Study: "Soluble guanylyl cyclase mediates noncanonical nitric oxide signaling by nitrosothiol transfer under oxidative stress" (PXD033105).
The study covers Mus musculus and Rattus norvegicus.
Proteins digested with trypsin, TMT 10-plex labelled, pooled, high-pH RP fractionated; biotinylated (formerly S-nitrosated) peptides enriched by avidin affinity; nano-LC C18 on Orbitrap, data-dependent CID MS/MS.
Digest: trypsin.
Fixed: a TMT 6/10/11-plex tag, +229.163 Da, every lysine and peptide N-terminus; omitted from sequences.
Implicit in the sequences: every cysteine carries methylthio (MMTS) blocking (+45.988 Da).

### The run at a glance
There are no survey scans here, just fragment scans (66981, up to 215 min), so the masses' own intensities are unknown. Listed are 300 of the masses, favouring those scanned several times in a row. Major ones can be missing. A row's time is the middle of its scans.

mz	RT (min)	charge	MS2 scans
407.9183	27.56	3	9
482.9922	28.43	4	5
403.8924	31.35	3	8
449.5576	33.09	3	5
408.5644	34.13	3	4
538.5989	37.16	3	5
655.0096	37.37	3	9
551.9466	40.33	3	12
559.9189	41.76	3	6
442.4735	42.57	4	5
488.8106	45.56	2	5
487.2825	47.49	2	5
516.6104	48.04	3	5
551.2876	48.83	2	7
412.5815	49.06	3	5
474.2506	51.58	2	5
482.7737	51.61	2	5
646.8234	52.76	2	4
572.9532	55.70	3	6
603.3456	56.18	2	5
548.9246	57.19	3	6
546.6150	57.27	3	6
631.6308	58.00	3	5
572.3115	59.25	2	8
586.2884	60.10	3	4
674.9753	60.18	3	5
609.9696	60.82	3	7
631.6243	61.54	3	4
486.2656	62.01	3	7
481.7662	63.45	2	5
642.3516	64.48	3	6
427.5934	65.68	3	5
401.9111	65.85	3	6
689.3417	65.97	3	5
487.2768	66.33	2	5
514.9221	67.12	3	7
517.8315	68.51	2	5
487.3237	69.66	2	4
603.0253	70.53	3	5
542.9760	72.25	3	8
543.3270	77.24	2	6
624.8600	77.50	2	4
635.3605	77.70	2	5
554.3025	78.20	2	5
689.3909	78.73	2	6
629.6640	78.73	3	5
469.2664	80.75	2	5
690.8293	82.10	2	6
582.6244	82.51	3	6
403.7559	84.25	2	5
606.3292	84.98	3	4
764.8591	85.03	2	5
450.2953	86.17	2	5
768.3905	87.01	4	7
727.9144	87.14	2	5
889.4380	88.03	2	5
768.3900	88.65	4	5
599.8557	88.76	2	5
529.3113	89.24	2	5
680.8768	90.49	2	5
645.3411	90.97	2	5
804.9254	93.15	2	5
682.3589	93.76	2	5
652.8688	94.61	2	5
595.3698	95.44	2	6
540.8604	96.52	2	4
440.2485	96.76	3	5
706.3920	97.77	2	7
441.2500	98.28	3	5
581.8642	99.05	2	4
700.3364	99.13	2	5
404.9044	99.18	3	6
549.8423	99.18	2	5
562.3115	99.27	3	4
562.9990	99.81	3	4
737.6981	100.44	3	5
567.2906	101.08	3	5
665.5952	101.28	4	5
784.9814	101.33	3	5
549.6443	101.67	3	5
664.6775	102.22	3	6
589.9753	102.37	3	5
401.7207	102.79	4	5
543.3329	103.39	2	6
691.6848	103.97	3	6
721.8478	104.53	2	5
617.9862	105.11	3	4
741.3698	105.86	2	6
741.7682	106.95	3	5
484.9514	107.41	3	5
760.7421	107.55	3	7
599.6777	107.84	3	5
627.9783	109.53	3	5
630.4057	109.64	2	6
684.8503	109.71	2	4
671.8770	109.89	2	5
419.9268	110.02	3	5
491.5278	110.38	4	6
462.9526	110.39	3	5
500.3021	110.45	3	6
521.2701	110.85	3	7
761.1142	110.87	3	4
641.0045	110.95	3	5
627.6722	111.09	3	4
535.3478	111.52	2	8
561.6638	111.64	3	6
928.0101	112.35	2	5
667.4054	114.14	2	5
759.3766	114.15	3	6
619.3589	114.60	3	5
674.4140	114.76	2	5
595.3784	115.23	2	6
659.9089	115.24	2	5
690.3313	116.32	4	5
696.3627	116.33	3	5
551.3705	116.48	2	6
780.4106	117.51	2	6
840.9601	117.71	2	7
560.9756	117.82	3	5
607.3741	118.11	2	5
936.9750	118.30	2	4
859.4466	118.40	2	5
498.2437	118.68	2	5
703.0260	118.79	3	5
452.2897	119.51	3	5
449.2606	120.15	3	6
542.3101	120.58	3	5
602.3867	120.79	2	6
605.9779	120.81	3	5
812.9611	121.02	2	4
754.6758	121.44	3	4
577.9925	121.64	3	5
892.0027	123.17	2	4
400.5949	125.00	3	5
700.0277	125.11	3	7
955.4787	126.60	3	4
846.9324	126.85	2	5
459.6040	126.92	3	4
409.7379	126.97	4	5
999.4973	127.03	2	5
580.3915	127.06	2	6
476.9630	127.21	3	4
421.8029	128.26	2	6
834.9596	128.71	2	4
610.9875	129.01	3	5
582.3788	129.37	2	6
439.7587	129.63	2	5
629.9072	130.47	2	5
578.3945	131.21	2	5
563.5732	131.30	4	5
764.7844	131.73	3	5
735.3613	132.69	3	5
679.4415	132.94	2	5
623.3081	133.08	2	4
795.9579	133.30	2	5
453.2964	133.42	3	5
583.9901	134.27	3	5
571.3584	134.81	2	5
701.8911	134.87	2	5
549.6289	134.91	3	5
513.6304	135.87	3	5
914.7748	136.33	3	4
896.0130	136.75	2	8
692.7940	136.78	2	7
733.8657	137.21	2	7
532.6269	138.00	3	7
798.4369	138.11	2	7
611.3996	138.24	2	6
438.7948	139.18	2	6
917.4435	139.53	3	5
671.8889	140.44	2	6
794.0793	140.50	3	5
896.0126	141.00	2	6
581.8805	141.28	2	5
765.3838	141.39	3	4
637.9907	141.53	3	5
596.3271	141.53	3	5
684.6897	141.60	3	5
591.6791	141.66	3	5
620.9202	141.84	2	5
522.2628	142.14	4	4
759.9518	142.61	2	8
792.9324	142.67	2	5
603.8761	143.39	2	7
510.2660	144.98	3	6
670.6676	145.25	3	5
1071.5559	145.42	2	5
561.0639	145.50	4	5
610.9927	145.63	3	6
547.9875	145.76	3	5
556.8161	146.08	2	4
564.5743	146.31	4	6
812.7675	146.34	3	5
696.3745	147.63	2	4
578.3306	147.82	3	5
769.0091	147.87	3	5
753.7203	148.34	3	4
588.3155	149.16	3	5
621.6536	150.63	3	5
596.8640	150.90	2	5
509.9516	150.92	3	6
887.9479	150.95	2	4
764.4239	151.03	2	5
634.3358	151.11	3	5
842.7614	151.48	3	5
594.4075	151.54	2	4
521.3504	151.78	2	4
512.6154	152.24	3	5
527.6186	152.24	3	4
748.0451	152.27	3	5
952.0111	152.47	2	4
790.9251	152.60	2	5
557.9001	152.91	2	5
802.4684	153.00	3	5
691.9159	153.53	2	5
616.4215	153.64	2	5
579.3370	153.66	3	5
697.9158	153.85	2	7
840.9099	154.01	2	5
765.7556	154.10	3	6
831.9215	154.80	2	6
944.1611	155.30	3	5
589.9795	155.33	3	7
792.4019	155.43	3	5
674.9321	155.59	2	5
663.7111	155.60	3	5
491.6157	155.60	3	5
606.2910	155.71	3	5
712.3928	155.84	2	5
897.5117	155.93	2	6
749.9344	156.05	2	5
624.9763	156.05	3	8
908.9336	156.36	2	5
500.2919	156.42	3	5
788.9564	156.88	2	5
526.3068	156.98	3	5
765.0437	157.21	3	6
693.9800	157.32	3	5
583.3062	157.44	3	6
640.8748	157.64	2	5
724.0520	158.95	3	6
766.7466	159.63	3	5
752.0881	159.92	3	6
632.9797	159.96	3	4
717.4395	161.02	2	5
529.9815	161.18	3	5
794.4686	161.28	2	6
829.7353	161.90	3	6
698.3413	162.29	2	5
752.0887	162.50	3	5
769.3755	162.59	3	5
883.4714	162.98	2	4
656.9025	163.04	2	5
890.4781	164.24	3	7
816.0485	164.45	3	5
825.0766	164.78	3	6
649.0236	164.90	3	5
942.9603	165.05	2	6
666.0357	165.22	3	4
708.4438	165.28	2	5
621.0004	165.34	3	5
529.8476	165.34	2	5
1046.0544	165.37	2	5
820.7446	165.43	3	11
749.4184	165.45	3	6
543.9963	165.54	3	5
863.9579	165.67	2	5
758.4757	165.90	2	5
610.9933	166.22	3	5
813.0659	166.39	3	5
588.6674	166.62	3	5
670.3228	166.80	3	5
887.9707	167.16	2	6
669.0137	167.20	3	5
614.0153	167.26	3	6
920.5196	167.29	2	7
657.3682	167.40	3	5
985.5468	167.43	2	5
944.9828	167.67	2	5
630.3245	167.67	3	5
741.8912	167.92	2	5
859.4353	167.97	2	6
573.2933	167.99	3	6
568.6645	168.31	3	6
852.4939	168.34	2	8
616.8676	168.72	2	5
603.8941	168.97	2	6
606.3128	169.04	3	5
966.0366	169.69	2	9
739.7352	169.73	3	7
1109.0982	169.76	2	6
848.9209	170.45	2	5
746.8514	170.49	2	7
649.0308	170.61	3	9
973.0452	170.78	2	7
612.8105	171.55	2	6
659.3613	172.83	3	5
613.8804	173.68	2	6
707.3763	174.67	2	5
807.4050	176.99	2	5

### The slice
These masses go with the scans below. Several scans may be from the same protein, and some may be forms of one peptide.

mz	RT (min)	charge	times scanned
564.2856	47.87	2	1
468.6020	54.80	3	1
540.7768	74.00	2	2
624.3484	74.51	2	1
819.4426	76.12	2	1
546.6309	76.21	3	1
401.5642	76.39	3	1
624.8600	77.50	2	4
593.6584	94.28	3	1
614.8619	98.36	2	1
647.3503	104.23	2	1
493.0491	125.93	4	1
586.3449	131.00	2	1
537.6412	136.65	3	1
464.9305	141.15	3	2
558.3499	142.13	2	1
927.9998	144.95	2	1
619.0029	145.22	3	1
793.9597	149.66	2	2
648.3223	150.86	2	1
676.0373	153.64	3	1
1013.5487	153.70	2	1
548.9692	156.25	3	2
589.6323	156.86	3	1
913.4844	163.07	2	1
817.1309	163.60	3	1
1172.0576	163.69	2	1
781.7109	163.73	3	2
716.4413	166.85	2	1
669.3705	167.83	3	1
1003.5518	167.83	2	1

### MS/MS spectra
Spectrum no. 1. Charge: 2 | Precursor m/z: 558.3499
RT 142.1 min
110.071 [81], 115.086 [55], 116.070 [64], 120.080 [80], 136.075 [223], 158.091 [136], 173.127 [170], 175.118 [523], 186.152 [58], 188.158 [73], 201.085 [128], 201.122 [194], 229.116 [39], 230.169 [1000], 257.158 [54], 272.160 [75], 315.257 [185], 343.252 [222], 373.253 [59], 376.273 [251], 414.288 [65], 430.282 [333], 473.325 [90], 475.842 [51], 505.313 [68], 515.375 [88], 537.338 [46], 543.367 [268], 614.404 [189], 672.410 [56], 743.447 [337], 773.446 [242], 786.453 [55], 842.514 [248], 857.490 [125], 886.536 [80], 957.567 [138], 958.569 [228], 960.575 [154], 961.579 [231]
Match: LSIAEVVR, 99%
Assignments:
ion	m/z
y1	175.118
y3	373.253
y7	773.446
b1	343.252
b2	430.282
b3	543.367
b4	614.404
b5	743.447
b6	842.514
y1-NH3	158.091
y2-NH3	257.158
a1	315.257
a3	515.375
int SI-CO	173.127
int AE	201.085
int SI	201.122
int EV	229.116
int SIA	272.160
whole tag	230.169

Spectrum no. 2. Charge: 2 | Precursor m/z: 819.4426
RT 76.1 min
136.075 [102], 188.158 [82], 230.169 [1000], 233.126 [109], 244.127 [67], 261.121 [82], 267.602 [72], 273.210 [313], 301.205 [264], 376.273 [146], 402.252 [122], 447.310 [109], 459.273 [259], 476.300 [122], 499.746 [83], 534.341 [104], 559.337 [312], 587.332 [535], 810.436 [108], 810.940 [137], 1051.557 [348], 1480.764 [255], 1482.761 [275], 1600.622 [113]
Match: ATGQPYEQSAK, 99%
Assignments:
ion	m/z
y1	376.273
y2	447.310
y3	534.341
y7	1051.557
b1	301.205
b2	402.252
b3	459.273
b4	587.332
a1	273.210
a4	559.337
p-H2O^2+	810.436
int PY-CO	233.126
int PY	261.121
Imm-Y	136.075
whole tag	230.169
p-H2O^2+ isotope	810.940

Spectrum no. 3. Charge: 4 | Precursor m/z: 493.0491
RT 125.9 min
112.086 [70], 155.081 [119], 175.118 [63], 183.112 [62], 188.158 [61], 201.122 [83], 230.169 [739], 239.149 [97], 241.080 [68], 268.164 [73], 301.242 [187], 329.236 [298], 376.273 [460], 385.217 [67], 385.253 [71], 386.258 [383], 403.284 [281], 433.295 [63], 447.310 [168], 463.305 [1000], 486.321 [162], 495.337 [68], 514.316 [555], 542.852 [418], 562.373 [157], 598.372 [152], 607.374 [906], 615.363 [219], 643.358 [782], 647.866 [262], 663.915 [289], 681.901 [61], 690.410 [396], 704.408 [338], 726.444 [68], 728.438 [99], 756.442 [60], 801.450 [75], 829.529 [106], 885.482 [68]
Match: VGQEIEVRPGIVSK, 99%
Assignments:
ion	m/z
y1	376.273
y2	463.305
y3	562.373
y6	829.529
y8^2+	542.852
y9^2+	607.374
y10^2+	663.915
y11^2+	728.438
b1	329.236
b2	386.258
b3	514.316
b4	643.358
b5	756.442
b6	885.482
b10^2+	647.866
b11^2+	704.408
y9-H2O^2+	598.372
a1	301.242
a3	486.321
a4	615.363
int PG	155.081
int PGI	268.164
int EVR	385.217
Imm-R-NH3	112.086
whole tag	230.169

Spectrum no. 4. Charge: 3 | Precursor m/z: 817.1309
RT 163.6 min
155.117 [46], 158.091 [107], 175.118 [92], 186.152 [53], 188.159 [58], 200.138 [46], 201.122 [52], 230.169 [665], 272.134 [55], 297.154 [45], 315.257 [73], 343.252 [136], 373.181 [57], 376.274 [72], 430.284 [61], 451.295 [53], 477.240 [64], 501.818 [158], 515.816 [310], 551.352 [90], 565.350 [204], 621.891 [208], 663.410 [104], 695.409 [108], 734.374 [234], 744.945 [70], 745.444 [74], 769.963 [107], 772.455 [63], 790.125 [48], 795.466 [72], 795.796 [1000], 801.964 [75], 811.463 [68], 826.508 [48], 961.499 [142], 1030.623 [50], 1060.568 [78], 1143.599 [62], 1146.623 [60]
Match: LSKNEVLM(ox)VNIGSLSTGGR, 99%
Assignments:
ion	m/z
y1	175.118
y5	477.240
y8	734.374
y10	961.499
y11	1060.568
b1	343.252
b2	430.284
b4^2+	451.295
b5	1030.623
b5^2+	515.816
b6^2+	565.350
b7^2+	621.891
b8^2+	695.409
b9^2+	744.945
b10^2+	801.964
y1-NH3	158.091
y3-NH3	272.134
y4-NH3	373.181
y12-CH4SO	1143.599
a1	315.257
p-CH4SO^3+	795.796
int SL	201.122
whole tag	230.169
b9^2+ isotope	745.444

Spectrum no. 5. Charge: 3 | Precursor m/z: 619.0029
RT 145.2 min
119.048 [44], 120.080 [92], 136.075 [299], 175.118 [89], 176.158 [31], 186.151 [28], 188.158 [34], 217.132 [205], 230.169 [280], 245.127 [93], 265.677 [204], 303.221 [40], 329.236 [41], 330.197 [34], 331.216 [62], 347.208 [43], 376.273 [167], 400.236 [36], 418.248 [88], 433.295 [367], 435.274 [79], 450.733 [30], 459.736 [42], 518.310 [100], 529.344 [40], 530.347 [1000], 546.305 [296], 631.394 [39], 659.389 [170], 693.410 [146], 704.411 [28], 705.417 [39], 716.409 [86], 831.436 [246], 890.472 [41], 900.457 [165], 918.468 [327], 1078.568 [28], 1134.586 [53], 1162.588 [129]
Match: TSQLGDSPFYPGK, 99%
Assignments:
ion	m/z
y1	376.273
y2	433.295
y3	530.347
y3^2+	265.677
y4	693.410
y4^2+	347.208
b1	331.216
b2	418.248
b3	546.305
b4	659.389
b5	716.409
b6	831.436
b7	918.468
b9	1162.588
b2-H2O	400.236
b7-H2O	900.457
a1	303.221
a3	518.310
a4	631.394
a7	890.472
a9	1134.586
int PF-CO	217.132
int PF	245.127
Imm-F	120.080
Imm-Y	136.075
whole tag	230.169

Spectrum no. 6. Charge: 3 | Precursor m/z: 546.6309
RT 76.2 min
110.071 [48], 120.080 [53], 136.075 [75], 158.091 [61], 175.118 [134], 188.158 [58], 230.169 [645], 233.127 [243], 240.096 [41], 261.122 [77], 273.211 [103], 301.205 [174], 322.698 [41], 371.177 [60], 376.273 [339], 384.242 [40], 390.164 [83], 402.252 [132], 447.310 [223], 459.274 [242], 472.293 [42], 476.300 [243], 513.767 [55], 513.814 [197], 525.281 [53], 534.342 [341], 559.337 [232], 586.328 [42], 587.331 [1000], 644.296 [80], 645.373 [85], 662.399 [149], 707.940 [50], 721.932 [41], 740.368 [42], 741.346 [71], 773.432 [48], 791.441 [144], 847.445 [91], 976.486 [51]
Same neutral mass as scan 2, in a different charge state and at about the same time. The peaks in common include scan 2's b1, b2, b3, b4, y1, y2 and y3.
Match: ATGQPYEQSAK, 99%
Assignments:
ion	m/z
y1	376.273
y2	447.310
y3	534.342
y4	662.399
y5	791.441
b1	301.205
b2	402.252
b3	459.274
b4	587.331
b6	847.445
b7	976.486
y4-NH3	645.373
y4-H2O^2+	322.698
y5-H2O	773.432
b2-H2O	384.242
a1	273.211
a4	559.337
int PY-CO	233.127
int PY	261.122
int PYE	390.164
Imm-Y	136.075
whole tag	230.169

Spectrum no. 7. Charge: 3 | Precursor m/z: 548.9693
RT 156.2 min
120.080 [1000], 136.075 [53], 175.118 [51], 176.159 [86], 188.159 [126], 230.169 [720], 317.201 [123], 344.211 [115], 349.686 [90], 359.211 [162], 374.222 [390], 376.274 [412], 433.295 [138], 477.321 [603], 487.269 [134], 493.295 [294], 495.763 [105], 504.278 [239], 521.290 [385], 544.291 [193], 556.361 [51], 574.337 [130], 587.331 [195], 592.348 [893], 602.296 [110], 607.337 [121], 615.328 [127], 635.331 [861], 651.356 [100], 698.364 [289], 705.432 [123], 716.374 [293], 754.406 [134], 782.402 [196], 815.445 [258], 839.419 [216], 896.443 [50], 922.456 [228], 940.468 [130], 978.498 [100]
Match: SGFNFGTLDTK, 50% or SGFNFGTIDTK, 50%
Mass alone cannot separate the I and L versions.
Assignments (first sequence):
ion	m/z
y1	376.274
y2	477.321
y3	592.348
y4	705.432
b1	317.201
b2	374.222
b3	521.290
b4	635.331
b5	782.402
b6	839.419
b7	940.468
y3-H2O	574.337
y4-H2O^2+	344.211
b7-H2O	922.456
a3	493.295
a4	607.337
a5	754.406
Imm-F	120.080
whole tag	230.169

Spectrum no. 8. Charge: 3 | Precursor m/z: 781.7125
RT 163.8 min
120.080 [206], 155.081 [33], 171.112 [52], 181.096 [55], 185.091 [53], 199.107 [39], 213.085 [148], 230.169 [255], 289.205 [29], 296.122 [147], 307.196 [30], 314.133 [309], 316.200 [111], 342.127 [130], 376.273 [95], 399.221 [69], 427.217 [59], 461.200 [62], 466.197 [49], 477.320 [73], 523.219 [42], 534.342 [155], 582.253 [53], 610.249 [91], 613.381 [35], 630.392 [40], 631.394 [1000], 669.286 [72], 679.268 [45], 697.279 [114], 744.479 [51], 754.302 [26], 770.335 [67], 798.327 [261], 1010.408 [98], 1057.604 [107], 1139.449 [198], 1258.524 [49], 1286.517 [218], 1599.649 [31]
Match: SCGSSTPDEFPTDIPGTK, 99%
Assignments:
ion	m/z
y1	376.273
y2	477.320
y3	534.342
y4	631.394
y4^2+	316.200
y5	744.479
y8	1057.604
b2	466.197
b3	523.219
b4	610.249
b5	697.279
b6	798.327
b8	1010.408
b9	1139.449
b10	1286.517
b13	1599.649
y4-H2O	613.381
y4-H2O^2+	307.196
b5-H2O	679.268
a1	289.205
a4	582.253
a5	669.286
a6	770.335
a10	1258.524
int PG	155.081
int TP-CO	171.112
int TP-H2O	181.096
int PD-CO	185.091
int TP	199.107
int PD	213.085
int TPD-H2O	296.122
int TPD	314.133
int PDE	342.127
int PTDI	427.217
int FPTD	461.200
Imm-F	120.080
whole tag	230.169

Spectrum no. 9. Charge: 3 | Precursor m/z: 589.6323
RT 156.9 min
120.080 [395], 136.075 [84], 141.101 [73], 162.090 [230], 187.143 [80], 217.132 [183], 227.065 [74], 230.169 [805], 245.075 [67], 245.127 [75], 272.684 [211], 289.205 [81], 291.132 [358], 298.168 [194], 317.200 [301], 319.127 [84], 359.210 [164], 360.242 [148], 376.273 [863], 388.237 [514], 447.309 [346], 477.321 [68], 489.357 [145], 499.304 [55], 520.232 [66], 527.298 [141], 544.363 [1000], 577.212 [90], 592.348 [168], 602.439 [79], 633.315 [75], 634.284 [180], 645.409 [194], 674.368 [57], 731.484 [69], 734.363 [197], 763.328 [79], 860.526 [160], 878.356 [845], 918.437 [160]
Match: SAPCEDPFTPAK, 99%
Assignments:
ion	m/z
y1	376.273
y2	447.309
y3	544.363
y3^2+	272.684
y4	645.409
b1	317.200
b2	388.237
b4	634.284
b5	763.328
b6	878.356
a1	289.205
a2	360.242
int PF-CO	217.132
int ED-H2O	227.065
int ED	245.075
int PF	245.127
Imm-F	120.080
whole tag	230.169

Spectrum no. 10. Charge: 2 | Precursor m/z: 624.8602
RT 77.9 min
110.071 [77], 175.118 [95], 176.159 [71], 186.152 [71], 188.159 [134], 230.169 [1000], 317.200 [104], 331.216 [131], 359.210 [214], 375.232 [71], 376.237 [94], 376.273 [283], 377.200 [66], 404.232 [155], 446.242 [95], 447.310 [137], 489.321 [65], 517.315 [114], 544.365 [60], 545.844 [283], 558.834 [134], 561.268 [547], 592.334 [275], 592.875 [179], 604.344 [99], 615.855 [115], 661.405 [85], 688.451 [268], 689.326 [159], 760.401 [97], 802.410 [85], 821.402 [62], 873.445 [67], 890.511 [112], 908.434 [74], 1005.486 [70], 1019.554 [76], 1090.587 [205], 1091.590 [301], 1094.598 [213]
Match: ESDQLAK, 99%
Assignments:
ion	m/z
y1	376.273
y2	447.310
y4	688.451
y6	890.511
b1	359.210
b2	446.242
b3	561.268
b4	689.326
b5	802.410
b6	873.445
a1	331.216
p-H2O^2+	615.855
whole tag	230.169

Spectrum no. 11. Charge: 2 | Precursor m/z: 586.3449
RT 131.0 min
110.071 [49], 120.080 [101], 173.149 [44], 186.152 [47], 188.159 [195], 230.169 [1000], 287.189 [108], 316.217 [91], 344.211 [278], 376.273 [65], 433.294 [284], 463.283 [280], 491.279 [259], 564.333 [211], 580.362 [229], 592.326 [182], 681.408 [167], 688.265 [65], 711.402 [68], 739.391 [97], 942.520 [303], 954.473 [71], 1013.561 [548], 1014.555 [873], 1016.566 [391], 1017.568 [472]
Match: GGFTFGK, 99%
Assignments:
ion	m/z
y1	376.273
y2	433.294
y3	580.362
y4	681.408
b1	287.189
b2	344.211
b3	491.279
b4	592.326
b5	739.391
a2	316.217
a3	463.283
a4	564.333
a5	711.402
Imm-F	120.080
whole tag	230.169

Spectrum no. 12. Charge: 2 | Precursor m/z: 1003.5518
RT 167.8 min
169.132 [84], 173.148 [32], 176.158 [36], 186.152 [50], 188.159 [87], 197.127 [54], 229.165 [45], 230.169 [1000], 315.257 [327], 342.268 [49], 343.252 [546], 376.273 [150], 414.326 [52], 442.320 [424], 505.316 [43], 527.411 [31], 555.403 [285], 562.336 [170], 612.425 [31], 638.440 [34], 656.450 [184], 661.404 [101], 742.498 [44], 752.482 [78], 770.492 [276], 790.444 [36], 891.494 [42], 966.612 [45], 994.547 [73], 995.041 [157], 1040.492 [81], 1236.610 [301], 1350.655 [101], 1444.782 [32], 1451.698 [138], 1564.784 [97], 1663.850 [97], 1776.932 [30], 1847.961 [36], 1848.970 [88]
Match: IVLTNPVCTEVGEK, 99%
Assignments:
ion	m/z
y1	376.273
y2	505.316
y3	562.336
y4	661.404
y5	790.444
y6	891.494
y7	1040.492
y9	1236.610
y10	1350.655
y11	1451.698
y12	1564.784
y13	1663.850
b1	343.252
b2	442.320
b3	555.403
b4	656.450
b5	770.492
b7	966.612
b4-H2O	638.440
b5-H2O	752.482
a1	315.257
a2	414.326
a3	527.411
a5	742.498
p-H2O^2+	994.547
p-NH3^2+	995.041
int PV-CO	169.132
int PV	197.127
whole tag	230.169

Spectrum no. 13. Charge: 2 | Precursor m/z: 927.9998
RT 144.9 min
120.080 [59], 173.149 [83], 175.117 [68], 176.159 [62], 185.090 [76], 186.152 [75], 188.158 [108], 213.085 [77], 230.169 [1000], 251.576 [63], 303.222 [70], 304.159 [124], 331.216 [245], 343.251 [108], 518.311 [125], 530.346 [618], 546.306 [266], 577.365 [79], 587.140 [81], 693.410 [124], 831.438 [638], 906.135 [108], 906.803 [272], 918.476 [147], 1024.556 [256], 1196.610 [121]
Same neutral mass as scan 5, at another charge and at about the same time. Recurring here: that scan's b1, b3, b6, b7, y3 and y4.
Match: TSQLGDSPFYPGK, 99%
Assignments:
ion	m/z
y3	530.346
y4	693.410
y7	1024.556
y9	1196.610
b1	331.216
b3	546.306
b6	831.438
b7	918.476
a1	303.222
a3	518.311
int SP	185.090
Imm-F	120.080
whole tag	230.169

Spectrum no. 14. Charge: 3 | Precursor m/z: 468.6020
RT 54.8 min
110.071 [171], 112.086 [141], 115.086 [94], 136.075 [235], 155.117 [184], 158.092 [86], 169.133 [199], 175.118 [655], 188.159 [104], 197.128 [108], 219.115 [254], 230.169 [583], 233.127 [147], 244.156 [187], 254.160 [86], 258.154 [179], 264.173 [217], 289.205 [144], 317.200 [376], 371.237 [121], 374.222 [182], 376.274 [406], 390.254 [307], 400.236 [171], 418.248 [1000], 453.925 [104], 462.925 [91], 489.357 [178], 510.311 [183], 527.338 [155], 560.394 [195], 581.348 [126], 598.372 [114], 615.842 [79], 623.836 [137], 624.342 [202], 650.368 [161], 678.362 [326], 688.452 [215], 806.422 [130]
Match: STPYQAPVRR, 99%
Assignments:
ion	m/z
y1	175.118
y4	527.338
y4^2+	264.173
y5	598.372
b1	317.200
b2	418.248
b4	678.362
b5	806.422
y1-NH3	158.092
y4-NH3	510.311
y5-NH3	581.348
b2-H2O	400.236
a1	289.205
a2	390.254
a4	650.368
p-NH3^3+	462.925
int PV-CO	169.133
int PV	197.128
Imm-R-NH3	112.086
Imm-Y	136.075
whole tag	230.169

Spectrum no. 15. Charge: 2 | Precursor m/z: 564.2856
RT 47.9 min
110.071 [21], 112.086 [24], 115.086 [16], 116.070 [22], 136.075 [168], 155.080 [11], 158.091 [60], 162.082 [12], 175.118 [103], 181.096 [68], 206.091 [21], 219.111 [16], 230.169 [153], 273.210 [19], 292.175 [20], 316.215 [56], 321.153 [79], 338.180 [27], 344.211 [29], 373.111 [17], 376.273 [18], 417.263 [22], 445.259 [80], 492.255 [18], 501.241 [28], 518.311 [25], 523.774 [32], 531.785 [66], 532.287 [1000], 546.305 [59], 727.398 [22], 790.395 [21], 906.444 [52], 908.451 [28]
Match: NTTPM(ox)YR, 99%
Assignments:
ion	m/z
y1	175.118
y2	338.180
b1	344.211
b2	445.259
b3	546.305
b5	790.395
y1-NH3	158.091
y2-NH3	321.153
a1	316.215
a2	417.263
a3	518.311
p-CH4SO^2+	532.287
Imm-R-NH3	112.086
Imm-Y	136.075
whole tag	230.169

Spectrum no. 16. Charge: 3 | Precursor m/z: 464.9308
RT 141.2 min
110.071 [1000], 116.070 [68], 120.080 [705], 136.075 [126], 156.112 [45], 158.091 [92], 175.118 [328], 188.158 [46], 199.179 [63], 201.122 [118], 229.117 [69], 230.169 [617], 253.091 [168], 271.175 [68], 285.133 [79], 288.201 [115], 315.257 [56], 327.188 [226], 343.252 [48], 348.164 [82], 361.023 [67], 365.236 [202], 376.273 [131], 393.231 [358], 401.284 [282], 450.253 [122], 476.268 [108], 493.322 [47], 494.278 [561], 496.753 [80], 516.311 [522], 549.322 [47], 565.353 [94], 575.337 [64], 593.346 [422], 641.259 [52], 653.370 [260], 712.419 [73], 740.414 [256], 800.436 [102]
Match: YTVFHDLIR, 99%
Assignments:
ion	m/z
y1	175.118
y2	288.201
y3	401.284
y4	516.311
y5	653.370
y5^2+	327.188
y6	800.436
y7^2+	450.253
b1	393.231
b2	494.278
b3	593.346
b4	740.414
b6^2+	496.753
y1-NH3	158.091
y2-NH3	271.175
b2-H2O	476.268
b3-H2O	575.337
a1	365.236
a3	565.353
a4	712.419
int TV	201.122
int DL	229.117
int HD	253.091
int FH	285.133
Imm-H	110.071
Imm-F	120.080
Imm-Y	136.075
whole tag	230.169

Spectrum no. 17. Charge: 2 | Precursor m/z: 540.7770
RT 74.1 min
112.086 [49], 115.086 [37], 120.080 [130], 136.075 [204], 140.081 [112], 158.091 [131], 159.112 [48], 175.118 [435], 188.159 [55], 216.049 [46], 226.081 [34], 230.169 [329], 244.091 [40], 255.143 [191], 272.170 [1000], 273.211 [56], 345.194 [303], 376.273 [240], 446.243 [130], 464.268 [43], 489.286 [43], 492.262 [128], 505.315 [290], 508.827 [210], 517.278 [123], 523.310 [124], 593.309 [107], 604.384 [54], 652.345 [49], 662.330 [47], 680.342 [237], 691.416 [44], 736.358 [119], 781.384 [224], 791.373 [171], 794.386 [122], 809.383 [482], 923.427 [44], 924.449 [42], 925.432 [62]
Match: DFTSEPR, 99%
Assignments:
ion	m/z
y1	175.118
y2	272.170
y6	736.358
b1	345.194
b2	492.262
b3	593.309
b4	680.342
b5	809.383
y1-NH3	158.091
y2-NH3	255.143
b4-H2O	662.330
b5-H2O	791.373
a2	464.268
a4	652.345
a5	781.384
Imm-R-NH3	112.086
Imm-F	120.080
whole tag	230.169

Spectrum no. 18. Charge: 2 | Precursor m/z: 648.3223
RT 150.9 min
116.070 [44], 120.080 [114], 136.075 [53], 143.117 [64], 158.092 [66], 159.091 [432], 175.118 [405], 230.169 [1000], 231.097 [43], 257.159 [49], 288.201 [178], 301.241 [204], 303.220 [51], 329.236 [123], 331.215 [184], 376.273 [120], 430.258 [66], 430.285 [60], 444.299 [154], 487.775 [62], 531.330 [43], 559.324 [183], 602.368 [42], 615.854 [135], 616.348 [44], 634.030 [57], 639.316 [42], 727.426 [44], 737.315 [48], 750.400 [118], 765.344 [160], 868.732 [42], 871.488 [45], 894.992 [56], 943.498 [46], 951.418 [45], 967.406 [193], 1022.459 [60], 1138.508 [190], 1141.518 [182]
Match: VTECGWAVR, 99%
Assignments:
ion	m/z
y1	175.118
y6	737.315
y8	967.406
b1	329.236
b2	430.285
b3	559.324
b5	765.344
b6	951.418
b7	1022.459
y1-NH3	158.092
y2-NH3	257.159
a1	301.241
a3	531.330
p-H2O^2+	639.316
int TE	231.097
Imm-W	159.091
whole tag	230.169

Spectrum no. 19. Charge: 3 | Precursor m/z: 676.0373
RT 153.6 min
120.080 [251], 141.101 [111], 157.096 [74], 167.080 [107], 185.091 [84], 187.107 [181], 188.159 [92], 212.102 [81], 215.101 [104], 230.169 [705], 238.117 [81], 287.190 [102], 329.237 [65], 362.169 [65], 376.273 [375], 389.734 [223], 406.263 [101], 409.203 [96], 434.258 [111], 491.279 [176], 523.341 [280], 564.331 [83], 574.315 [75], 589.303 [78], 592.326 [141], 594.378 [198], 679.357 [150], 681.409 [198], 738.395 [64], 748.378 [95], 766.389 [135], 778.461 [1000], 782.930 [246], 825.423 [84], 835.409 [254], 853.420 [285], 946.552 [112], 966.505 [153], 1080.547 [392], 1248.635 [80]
Match: GFGTSSSLNPAPSAFK, 99%
Assignments:
ion	m/z
y1	376.273
y2	523.341
y3	594.378
y4	681.409
y5	778.461
y5^2+	389.734
y7	946.552
b1	287.190
b2	434.258
b3	491.279
b4	592.326
b5	679.357
b6	766.389
b7	853.420
b8	966.505
b9	1080.547
b11	1248.635
b4-H2O	574.315
b6-H2O	748.378
b7-H2O	835.409
a2	406.263
a4	564.331
a6	738.395
a7	825.423
int PS-CO	157.096
int PS-H2O	167.080
int PS	185.091
int NP	212.102
Imm-F	120.080
whole tag	230.169

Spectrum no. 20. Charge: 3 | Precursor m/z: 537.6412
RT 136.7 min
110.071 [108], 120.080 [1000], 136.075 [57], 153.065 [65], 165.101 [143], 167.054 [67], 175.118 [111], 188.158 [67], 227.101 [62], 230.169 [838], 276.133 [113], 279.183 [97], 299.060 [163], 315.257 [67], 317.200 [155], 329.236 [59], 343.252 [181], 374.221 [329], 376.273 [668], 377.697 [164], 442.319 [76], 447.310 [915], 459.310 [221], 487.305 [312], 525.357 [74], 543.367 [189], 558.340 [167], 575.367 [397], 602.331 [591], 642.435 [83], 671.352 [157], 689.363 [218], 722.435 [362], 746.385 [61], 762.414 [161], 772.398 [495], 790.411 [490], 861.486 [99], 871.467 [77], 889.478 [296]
Match: SGIDSTVFQAK, 99%
Assignments:
ion	m/z
y1	376.273
y2	447.310
y3	575.367
y4	722.435
b1	317.200
b2	374.221
b3	487.305
b4	602.331
b5	689.363
b6	790.411
b7	889.478
y3-NH3	558.340
b5-H2O	671.352
b6-H2O	772.398
b7-H2O	871.467
a3	459.310
a6	762.414
a7	861.486
int FQ	276.133
Imm-F	120.080
whole tag	230.169

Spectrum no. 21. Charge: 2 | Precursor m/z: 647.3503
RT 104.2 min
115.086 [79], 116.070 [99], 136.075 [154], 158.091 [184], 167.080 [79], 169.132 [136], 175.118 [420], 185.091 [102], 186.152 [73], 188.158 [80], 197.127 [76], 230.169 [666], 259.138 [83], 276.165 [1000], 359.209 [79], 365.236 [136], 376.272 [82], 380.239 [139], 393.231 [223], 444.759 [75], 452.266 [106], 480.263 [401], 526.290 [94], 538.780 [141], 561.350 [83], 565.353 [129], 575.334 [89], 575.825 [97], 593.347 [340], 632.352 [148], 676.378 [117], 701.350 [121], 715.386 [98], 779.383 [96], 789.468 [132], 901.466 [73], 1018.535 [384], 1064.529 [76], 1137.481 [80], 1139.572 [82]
Match: YSIPVNDTR, 99%
Assignments:
ion	m/z
y1	175.118
y2	276.165
y6	701.350
y8	901.466
b1	393.231
b2	480.263
b3	593.347
b5	789.468
b7	1018.535
y1-NH3	158.091
y2-NH3	259.138
b3-H2O	575.334
a1	365.236
a2	452.266
a3	565.353
int PV-CO	169.132
int PV	197.127
Imm-Y	136.075
whole tag	230.169

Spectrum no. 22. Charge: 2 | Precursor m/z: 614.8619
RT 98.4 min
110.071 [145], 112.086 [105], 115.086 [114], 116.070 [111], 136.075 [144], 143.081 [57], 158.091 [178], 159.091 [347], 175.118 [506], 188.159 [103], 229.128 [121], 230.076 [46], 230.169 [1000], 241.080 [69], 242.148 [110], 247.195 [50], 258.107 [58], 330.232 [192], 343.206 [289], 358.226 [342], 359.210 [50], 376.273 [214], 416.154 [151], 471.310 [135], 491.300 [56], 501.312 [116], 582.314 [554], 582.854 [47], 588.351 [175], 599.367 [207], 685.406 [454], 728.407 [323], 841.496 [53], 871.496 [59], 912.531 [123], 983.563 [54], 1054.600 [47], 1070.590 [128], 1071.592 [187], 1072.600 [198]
Match: QLQEIAAAR, 99%
Assignments:
ion	m/z
y1	175.118
y5	501.312
y8	871.496
b1	358.226
b2	471.310
b3	599.367
b4	728.407
b5	841.496
b6	912.531
b7	983.563
b8	1054.600
y1-NH3	158.091
y2-NH3	229.128
a1	330.232
Imm-R-NH3	112.086
whole tag	230.169

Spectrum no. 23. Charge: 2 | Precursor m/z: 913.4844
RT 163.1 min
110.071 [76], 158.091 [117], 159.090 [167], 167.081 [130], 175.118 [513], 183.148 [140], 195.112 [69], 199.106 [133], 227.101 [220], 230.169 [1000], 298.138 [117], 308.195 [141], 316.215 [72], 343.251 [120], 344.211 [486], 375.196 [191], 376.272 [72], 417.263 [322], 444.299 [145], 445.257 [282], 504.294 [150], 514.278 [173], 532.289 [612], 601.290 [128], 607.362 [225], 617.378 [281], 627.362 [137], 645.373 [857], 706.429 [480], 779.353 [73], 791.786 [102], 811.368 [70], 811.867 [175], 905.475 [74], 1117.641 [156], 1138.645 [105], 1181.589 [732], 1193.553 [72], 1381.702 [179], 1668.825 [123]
Match: NTSLPPLWSPEAER, 99%
Assignments:
ion	m/z
y1	175.118
y3	375.196
y5	601.290
y10	1181.589
y12	1381.702
b1	344.211
b2	445.257
b3	532.289
b4	645.373
b8	1138.645
y1-NH3	158.091
b3-H2O	514.278
b4-H2O	627.362
a1	316.215
a2	417.263
a3	504.294
a4	617.378
int PP	195.112
int PE-CO	199.106
int PE	227.101
int PEA	298.138
int LPP	308.195
Imm-W	159.090
whole tag	230.169

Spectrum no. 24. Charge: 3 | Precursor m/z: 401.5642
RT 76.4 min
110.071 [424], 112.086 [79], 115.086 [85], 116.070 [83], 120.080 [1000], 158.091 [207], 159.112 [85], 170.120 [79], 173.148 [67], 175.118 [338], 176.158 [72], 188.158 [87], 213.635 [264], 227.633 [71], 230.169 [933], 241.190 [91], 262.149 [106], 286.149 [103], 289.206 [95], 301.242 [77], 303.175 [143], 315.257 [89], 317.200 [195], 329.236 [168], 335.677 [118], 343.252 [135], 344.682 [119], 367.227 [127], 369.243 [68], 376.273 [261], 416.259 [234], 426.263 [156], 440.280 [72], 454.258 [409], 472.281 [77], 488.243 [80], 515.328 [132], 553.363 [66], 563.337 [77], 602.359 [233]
Match: SHFSVIGAR, 99%
Assignments:
ion	m/z
y1	175.118
y3	303.175
y4	416.259
y5	515.328
y6	602.359
b1	317.200
b2	454.258
b2^2+	227.633
b4^2+	344.682
y1-NH3	158.091
y3-NH3	286.149
b4-H2O^2+	335.677
a1	289.206
a2	426.263
Imm-H	110.071
Imm-R-NH3	112.086
Imm-F	120.080
whole tag	230.169

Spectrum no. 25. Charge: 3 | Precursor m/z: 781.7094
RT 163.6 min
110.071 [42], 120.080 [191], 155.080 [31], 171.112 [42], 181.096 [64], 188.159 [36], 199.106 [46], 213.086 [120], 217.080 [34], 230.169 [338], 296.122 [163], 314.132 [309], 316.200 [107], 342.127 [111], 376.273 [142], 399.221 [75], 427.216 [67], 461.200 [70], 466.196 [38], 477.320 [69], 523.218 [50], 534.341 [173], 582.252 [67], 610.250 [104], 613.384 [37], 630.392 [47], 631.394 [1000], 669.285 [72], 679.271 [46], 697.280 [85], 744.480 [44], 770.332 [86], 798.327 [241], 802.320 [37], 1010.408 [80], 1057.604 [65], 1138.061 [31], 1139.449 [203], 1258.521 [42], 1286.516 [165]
The same precursor as scan 8 and at about the same time. Shared peaks include that scan's b10, y1, y2, y3, y4, y4^2+, y5 and y8.
Match: SCGSSTPDEFPTDIPGTK, 99%
Assignments:
ion	m/z
y1	376.273
y2	477.320
y3	534.341
y4	631.394
y4^2+	316.200
y5	744.480
y8	1057.604
b2	466.196
b3	523.218
b4	610.250
b5	697.280
b6	798.327
b8	1010.408
b9	1139.449
b10	1286.516
y4-H2O	613.384
b5-H2O	679.271
a4	582.252
a5	669.285
a6	770.332
a10	1258.521
int PG	155.080
int TP-CO	171.112
int TP-H2O	181.096
int TP	199.106
int PD	213.086
int TD	217.080
int TPD-H2O	296.122
int TPD	314.132
int PDE	342.127
int PTDI	427.216
int FPTD	461.200
Imm-F	120.080
whole tag	230.169

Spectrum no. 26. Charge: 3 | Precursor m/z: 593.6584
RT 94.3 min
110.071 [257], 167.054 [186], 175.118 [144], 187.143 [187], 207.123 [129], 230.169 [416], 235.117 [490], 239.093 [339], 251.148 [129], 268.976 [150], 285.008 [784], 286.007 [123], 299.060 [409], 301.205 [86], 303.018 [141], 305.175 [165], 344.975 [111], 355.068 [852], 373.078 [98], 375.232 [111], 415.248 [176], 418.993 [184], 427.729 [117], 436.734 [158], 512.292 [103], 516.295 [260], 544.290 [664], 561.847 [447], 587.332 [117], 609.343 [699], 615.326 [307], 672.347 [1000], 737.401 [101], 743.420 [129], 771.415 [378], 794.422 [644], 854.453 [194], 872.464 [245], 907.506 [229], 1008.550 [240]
Match: AGGEAGVTLGQPHLSR, 99%
Assignments:
ion	m/z
y1	175.118
y3	375.232
y4	512.292
y5	609.343
y5^2+	305.175
y6	737.401
y7	794.422
y8	907.506
y9	1008.550
b1	301.205
b3	415.248
b4	544.290
b5	615.326
b6	672.347
b7	771.415
b8	872.464
b8-H2O	854.453
a4	516.295
a5	587.332
a7	743.420
int PH-CO	207.123
int PH	235.117
int HL	251.148
Imm-H	110.071
whole tag	230.169

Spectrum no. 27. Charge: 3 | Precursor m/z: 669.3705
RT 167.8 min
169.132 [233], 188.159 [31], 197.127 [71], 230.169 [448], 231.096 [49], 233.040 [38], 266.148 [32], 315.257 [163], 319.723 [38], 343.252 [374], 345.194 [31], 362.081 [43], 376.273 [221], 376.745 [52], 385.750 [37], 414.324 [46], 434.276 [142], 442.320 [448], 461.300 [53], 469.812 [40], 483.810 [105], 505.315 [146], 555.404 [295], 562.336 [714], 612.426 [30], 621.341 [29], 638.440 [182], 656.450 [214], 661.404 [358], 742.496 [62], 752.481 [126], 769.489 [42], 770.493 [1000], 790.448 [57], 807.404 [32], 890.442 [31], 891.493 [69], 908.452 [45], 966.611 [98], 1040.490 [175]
Same neutral mass as scan 12, at another charge and at about the same time. Shared peaks include scan 12's b7, y1, y2, y3, y4, y5, y6 and y7.
Match: IVLTNPVCTEVGEK, 99%
Assignments:
ion	m/z
y1	376.273
y2	505.315
y3	562.336
y4	661.404
y5	790.448
y6	891.493
y7	1040.490
b1	343.252
b2	442.320
b3	555.404
b4	656.450
b5	770.493
b7	966.611
b4-H2O	638.440
b5-H2O	752.481
a1	315.257
a2	414.324
a5	742.496
int PV-CO	169.132
int PV	197.127
int TE	231.096
whole tag	230.169

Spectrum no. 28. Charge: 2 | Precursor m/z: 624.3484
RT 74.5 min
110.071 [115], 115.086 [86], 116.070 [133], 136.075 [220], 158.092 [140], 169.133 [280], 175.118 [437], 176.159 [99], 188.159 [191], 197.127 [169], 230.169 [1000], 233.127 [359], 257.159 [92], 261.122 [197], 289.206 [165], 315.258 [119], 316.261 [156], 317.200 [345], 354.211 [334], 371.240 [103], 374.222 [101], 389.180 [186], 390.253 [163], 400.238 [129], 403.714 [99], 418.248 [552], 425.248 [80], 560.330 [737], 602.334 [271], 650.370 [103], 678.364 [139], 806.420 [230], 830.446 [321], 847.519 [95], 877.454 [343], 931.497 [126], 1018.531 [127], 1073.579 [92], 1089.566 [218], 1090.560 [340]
Compared with scan 14, the neutral mass is about 156.10 Da lighter. Shared peaks include scan 14's b1, b2, b4, b5 and y1. Shifted by that mass: scan 14's y4 to 371.240 (y3 here).
Match: STPYQAPVR, 99%
Assignments:
ion	m/z
y1	175.118
y3	371.240
y7	830.446
y8	931.497
b1	317.200
b2	418.248
b4	678.364
b5	806.420
b6	877.454
b8	1073.579
y1-NH3	158.092
y2-NH3	257.159
y3-NH3	354.211
y4-NH3	425.248
b2-H2O	400.238
a1	289.206
a2	390.253
a4	650.370
int PV-CO	169.133
int PV	197.127
int PY-CO	233.127
int PY	261.122
int PYQ	389.180
Imm-Y	136.075
whole tag	230.169

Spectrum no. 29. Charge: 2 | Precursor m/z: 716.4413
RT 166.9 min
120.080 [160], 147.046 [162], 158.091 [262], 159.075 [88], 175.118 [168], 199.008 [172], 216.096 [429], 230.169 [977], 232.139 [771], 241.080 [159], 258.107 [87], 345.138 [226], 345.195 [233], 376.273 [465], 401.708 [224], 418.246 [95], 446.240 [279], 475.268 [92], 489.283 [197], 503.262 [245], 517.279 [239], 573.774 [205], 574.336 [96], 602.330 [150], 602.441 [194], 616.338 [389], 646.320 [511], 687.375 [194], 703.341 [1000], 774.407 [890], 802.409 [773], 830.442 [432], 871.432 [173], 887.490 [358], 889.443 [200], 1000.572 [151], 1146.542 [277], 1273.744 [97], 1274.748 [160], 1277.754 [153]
Match: EGSVLDILK, 90%
Assignments:
ion	m/z
y1	376.273
y3	602.441
b3	503.262
b4	602.330
b6	830.442
a3	475.268
a4	574.336
whole tag	230.169

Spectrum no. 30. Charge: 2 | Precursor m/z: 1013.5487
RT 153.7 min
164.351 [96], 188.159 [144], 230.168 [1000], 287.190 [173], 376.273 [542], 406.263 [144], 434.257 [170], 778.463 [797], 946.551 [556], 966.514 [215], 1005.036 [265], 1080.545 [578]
Same neutral mass as scan 19, in a different charge state and at about the same time. Shared peaks include that scan's b1, b2, b9, y1, y5 and y7.
Match: GFGTSSSLNPAPSAFK, 90%
Assignments:
ion	m/z
y1	376.273
y5	778.463
y7	946.551
b1	287.190
b2	434.257
b9	1080.545
a2	406.263
p-NH3^2+	1005.036
whole tag	230.168

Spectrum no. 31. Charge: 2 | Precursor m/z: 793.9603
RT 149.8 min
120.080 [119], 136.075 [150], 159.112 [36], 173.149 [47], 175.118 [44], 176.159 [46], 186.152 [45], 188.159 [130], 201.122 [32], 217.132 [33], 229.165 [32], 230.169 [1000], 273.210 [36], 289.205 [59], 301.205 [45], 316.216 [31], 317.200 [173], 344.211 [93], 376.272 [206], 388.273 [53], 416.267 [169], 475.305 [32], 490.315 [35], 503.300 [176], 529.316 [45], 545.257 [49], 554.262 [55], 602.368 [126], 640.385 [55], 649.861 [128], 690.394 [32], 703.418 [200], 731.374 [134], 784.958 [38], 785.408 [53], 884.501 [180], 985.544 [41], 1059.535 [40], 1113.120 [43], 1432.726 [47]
Match: SVSVTPFTYK, 99%
Assignments:
ion	m/z
y1	376.272
y3	640.385
y5	884.501
y6	985.544
b1	317.200
b2	416.267
b3	503.300
b4	602.368
b5	703.418
a1	289.205
a2	388.273
a3	475.305
p-H2O^2+	784.958
int VT	201.122
Imm-F	120.080
Imm-Y	136.075
whole tag	230.169

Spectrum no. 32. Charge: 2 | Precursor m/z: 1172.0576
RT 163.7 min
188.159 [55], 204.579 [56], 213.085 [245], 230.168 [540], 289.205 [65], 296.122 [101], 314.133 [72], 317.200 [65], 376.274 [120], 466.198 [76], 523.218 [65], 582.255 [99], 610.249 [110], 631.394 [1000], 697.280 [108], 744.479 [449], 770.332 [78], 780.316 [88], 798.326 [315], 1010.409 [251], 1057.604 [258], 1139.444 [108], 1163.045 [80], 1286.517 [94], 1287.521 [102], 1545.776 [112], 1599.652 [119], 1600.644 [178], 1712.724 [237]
The same neutral mass as scan 25, in a different charge state and at about the same time. Recurring here: scan 25's b6, b8, b9, b10, y1, y4, y5 and y8.
Match: SCGSSTPDEFPTDIPGTK, 99%
Assignments:
ion	m/z
y1	376.274
y4	631.394
y5	744.479
y8	1057.604
b1	317.200
b2	466.198
b3	523.218
b4	610.249
b5	697.280
b6	798.326
b8	1010.409
b9	1139.444
b10	1286.517
b13	1599.652
b14	1712.724
b6-H2O	780.316
a1	289.205
a4	582.255
a6	770.332
p-H2O^2+	1163.045
int PD	213.085
int TPD-H2O	296.122
int TPD	314.133
whole tag	230.168
b10 isotope	1287.521
b13 isotope	1600.644

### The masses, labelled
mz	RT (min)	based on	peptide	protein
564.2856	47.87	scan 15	NTTPM(ox)YR	Gak
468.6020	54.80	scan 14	STPYQAPVRR	Nup153
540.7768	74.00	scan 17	DFTSEPR	Eif2s3 (or a close relative)
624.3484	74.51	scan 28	STPYQAPVR	Nup153
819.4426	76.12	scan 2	ATGQPYEQSAK	Gak
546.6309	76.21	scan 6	ATGQPYEQSAK	Gak
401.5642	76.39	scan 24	SHFSVIGAR	Gak
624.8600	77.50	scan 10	ESDQLAK	Nup153
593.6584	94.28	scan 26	AGGEAGVTLGQPHLSR	Eif2s3 (or a close relative)
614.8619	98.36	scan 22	QLQEIAAAR	Gak
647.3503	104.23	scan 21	YSIPVNDTR	Gak
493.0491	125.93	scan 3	VGQEIEVRPGIVSK	Eif2s3 (or a close relative)
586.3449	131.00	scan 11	GGFTFGK	Nup153
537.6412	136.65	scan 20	SGIDSTVFQAK	Nup153
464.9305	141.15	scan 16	YTVFHDLIR	Gak
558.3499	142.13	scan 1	LSIAEVVR	Gak
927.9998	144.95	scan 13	TSQLGDSPFYPGK	Nup153
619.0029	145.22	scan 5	TSQLGDSPFYPGK	Nup153
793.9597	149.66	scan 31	SVSVTPFTYK	Nup153
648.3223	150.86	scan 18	VTECGWAVR	Gak
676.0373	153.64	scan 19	GFGTSSSLNPAPSAFK	Nup153
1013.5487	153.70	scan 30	GFGTSSSLNPAPSAFK	Nup153
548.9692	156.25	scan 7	SGFNFGTLDTK (I or L uncertain)	Nup153
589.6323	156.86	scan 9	SAPCEDPFTPAK	Nup153
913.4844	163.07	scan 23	NTSLPPLWSPEAER	Nup153
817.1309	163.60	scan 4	LSKNEVLM(ox)VNIGSLSTGGR	Eif2s3 (or a close relative)
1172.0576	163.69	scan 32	SCGSSTPDEFPTDIPGTK	Eif2s3 (or a close relative)
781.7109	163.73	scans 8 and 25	SCGSSTPDEFPTDIPGTK	Eif2s3 (or a close relative)
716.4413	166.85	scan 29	EGSVLDILK	Nup153
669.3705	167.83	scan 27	IVLTNPVCTEVGEK	Eif2s3 (or a close relative)
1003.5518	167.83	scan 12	IVLTNPVCTEVGEK	Eif2s3 (or a close relative)

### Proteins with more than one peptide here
- Scans 1, 2, 6, 15, 16, 18, 21, 22 and 24: 8 peptides of Cyclin-G-associated kinase (Gak, P97874, Rattus norvegicus). These scans cover residues 221-227, 276-293, 304-320, 467-475, 1146-1154 and 1273-1283 of its 1305 residues.
- Scans 3, 4, 8, 12, 17, 25, 26, 27 and 32: 6 peptides of Eukaryotic translation initiation factor 2 subunit 3, X-linked (Eif2s3, P81795, Rattus norvegicus). These scans cover residues 2-17, 104-121, 249-255, 290-303, 398-416 and 427-440 of its 472 residues. Each could also come from a close relative.
- Scans 5, 7, 9, 10, 11, 13, 14, 19, 20, 23, 28, 29, 30 and 31: 12 peptides of Nuclear pore complex protein Nup153 (Nup153, P49791, Rattus norvegicus). These scans cover residues 202-215, 252-264, 281-290, 344-354, 590-601, 605-613, 882-897, 1039-1059, 1073-1079 and 1155-1161 of its 1468 residues.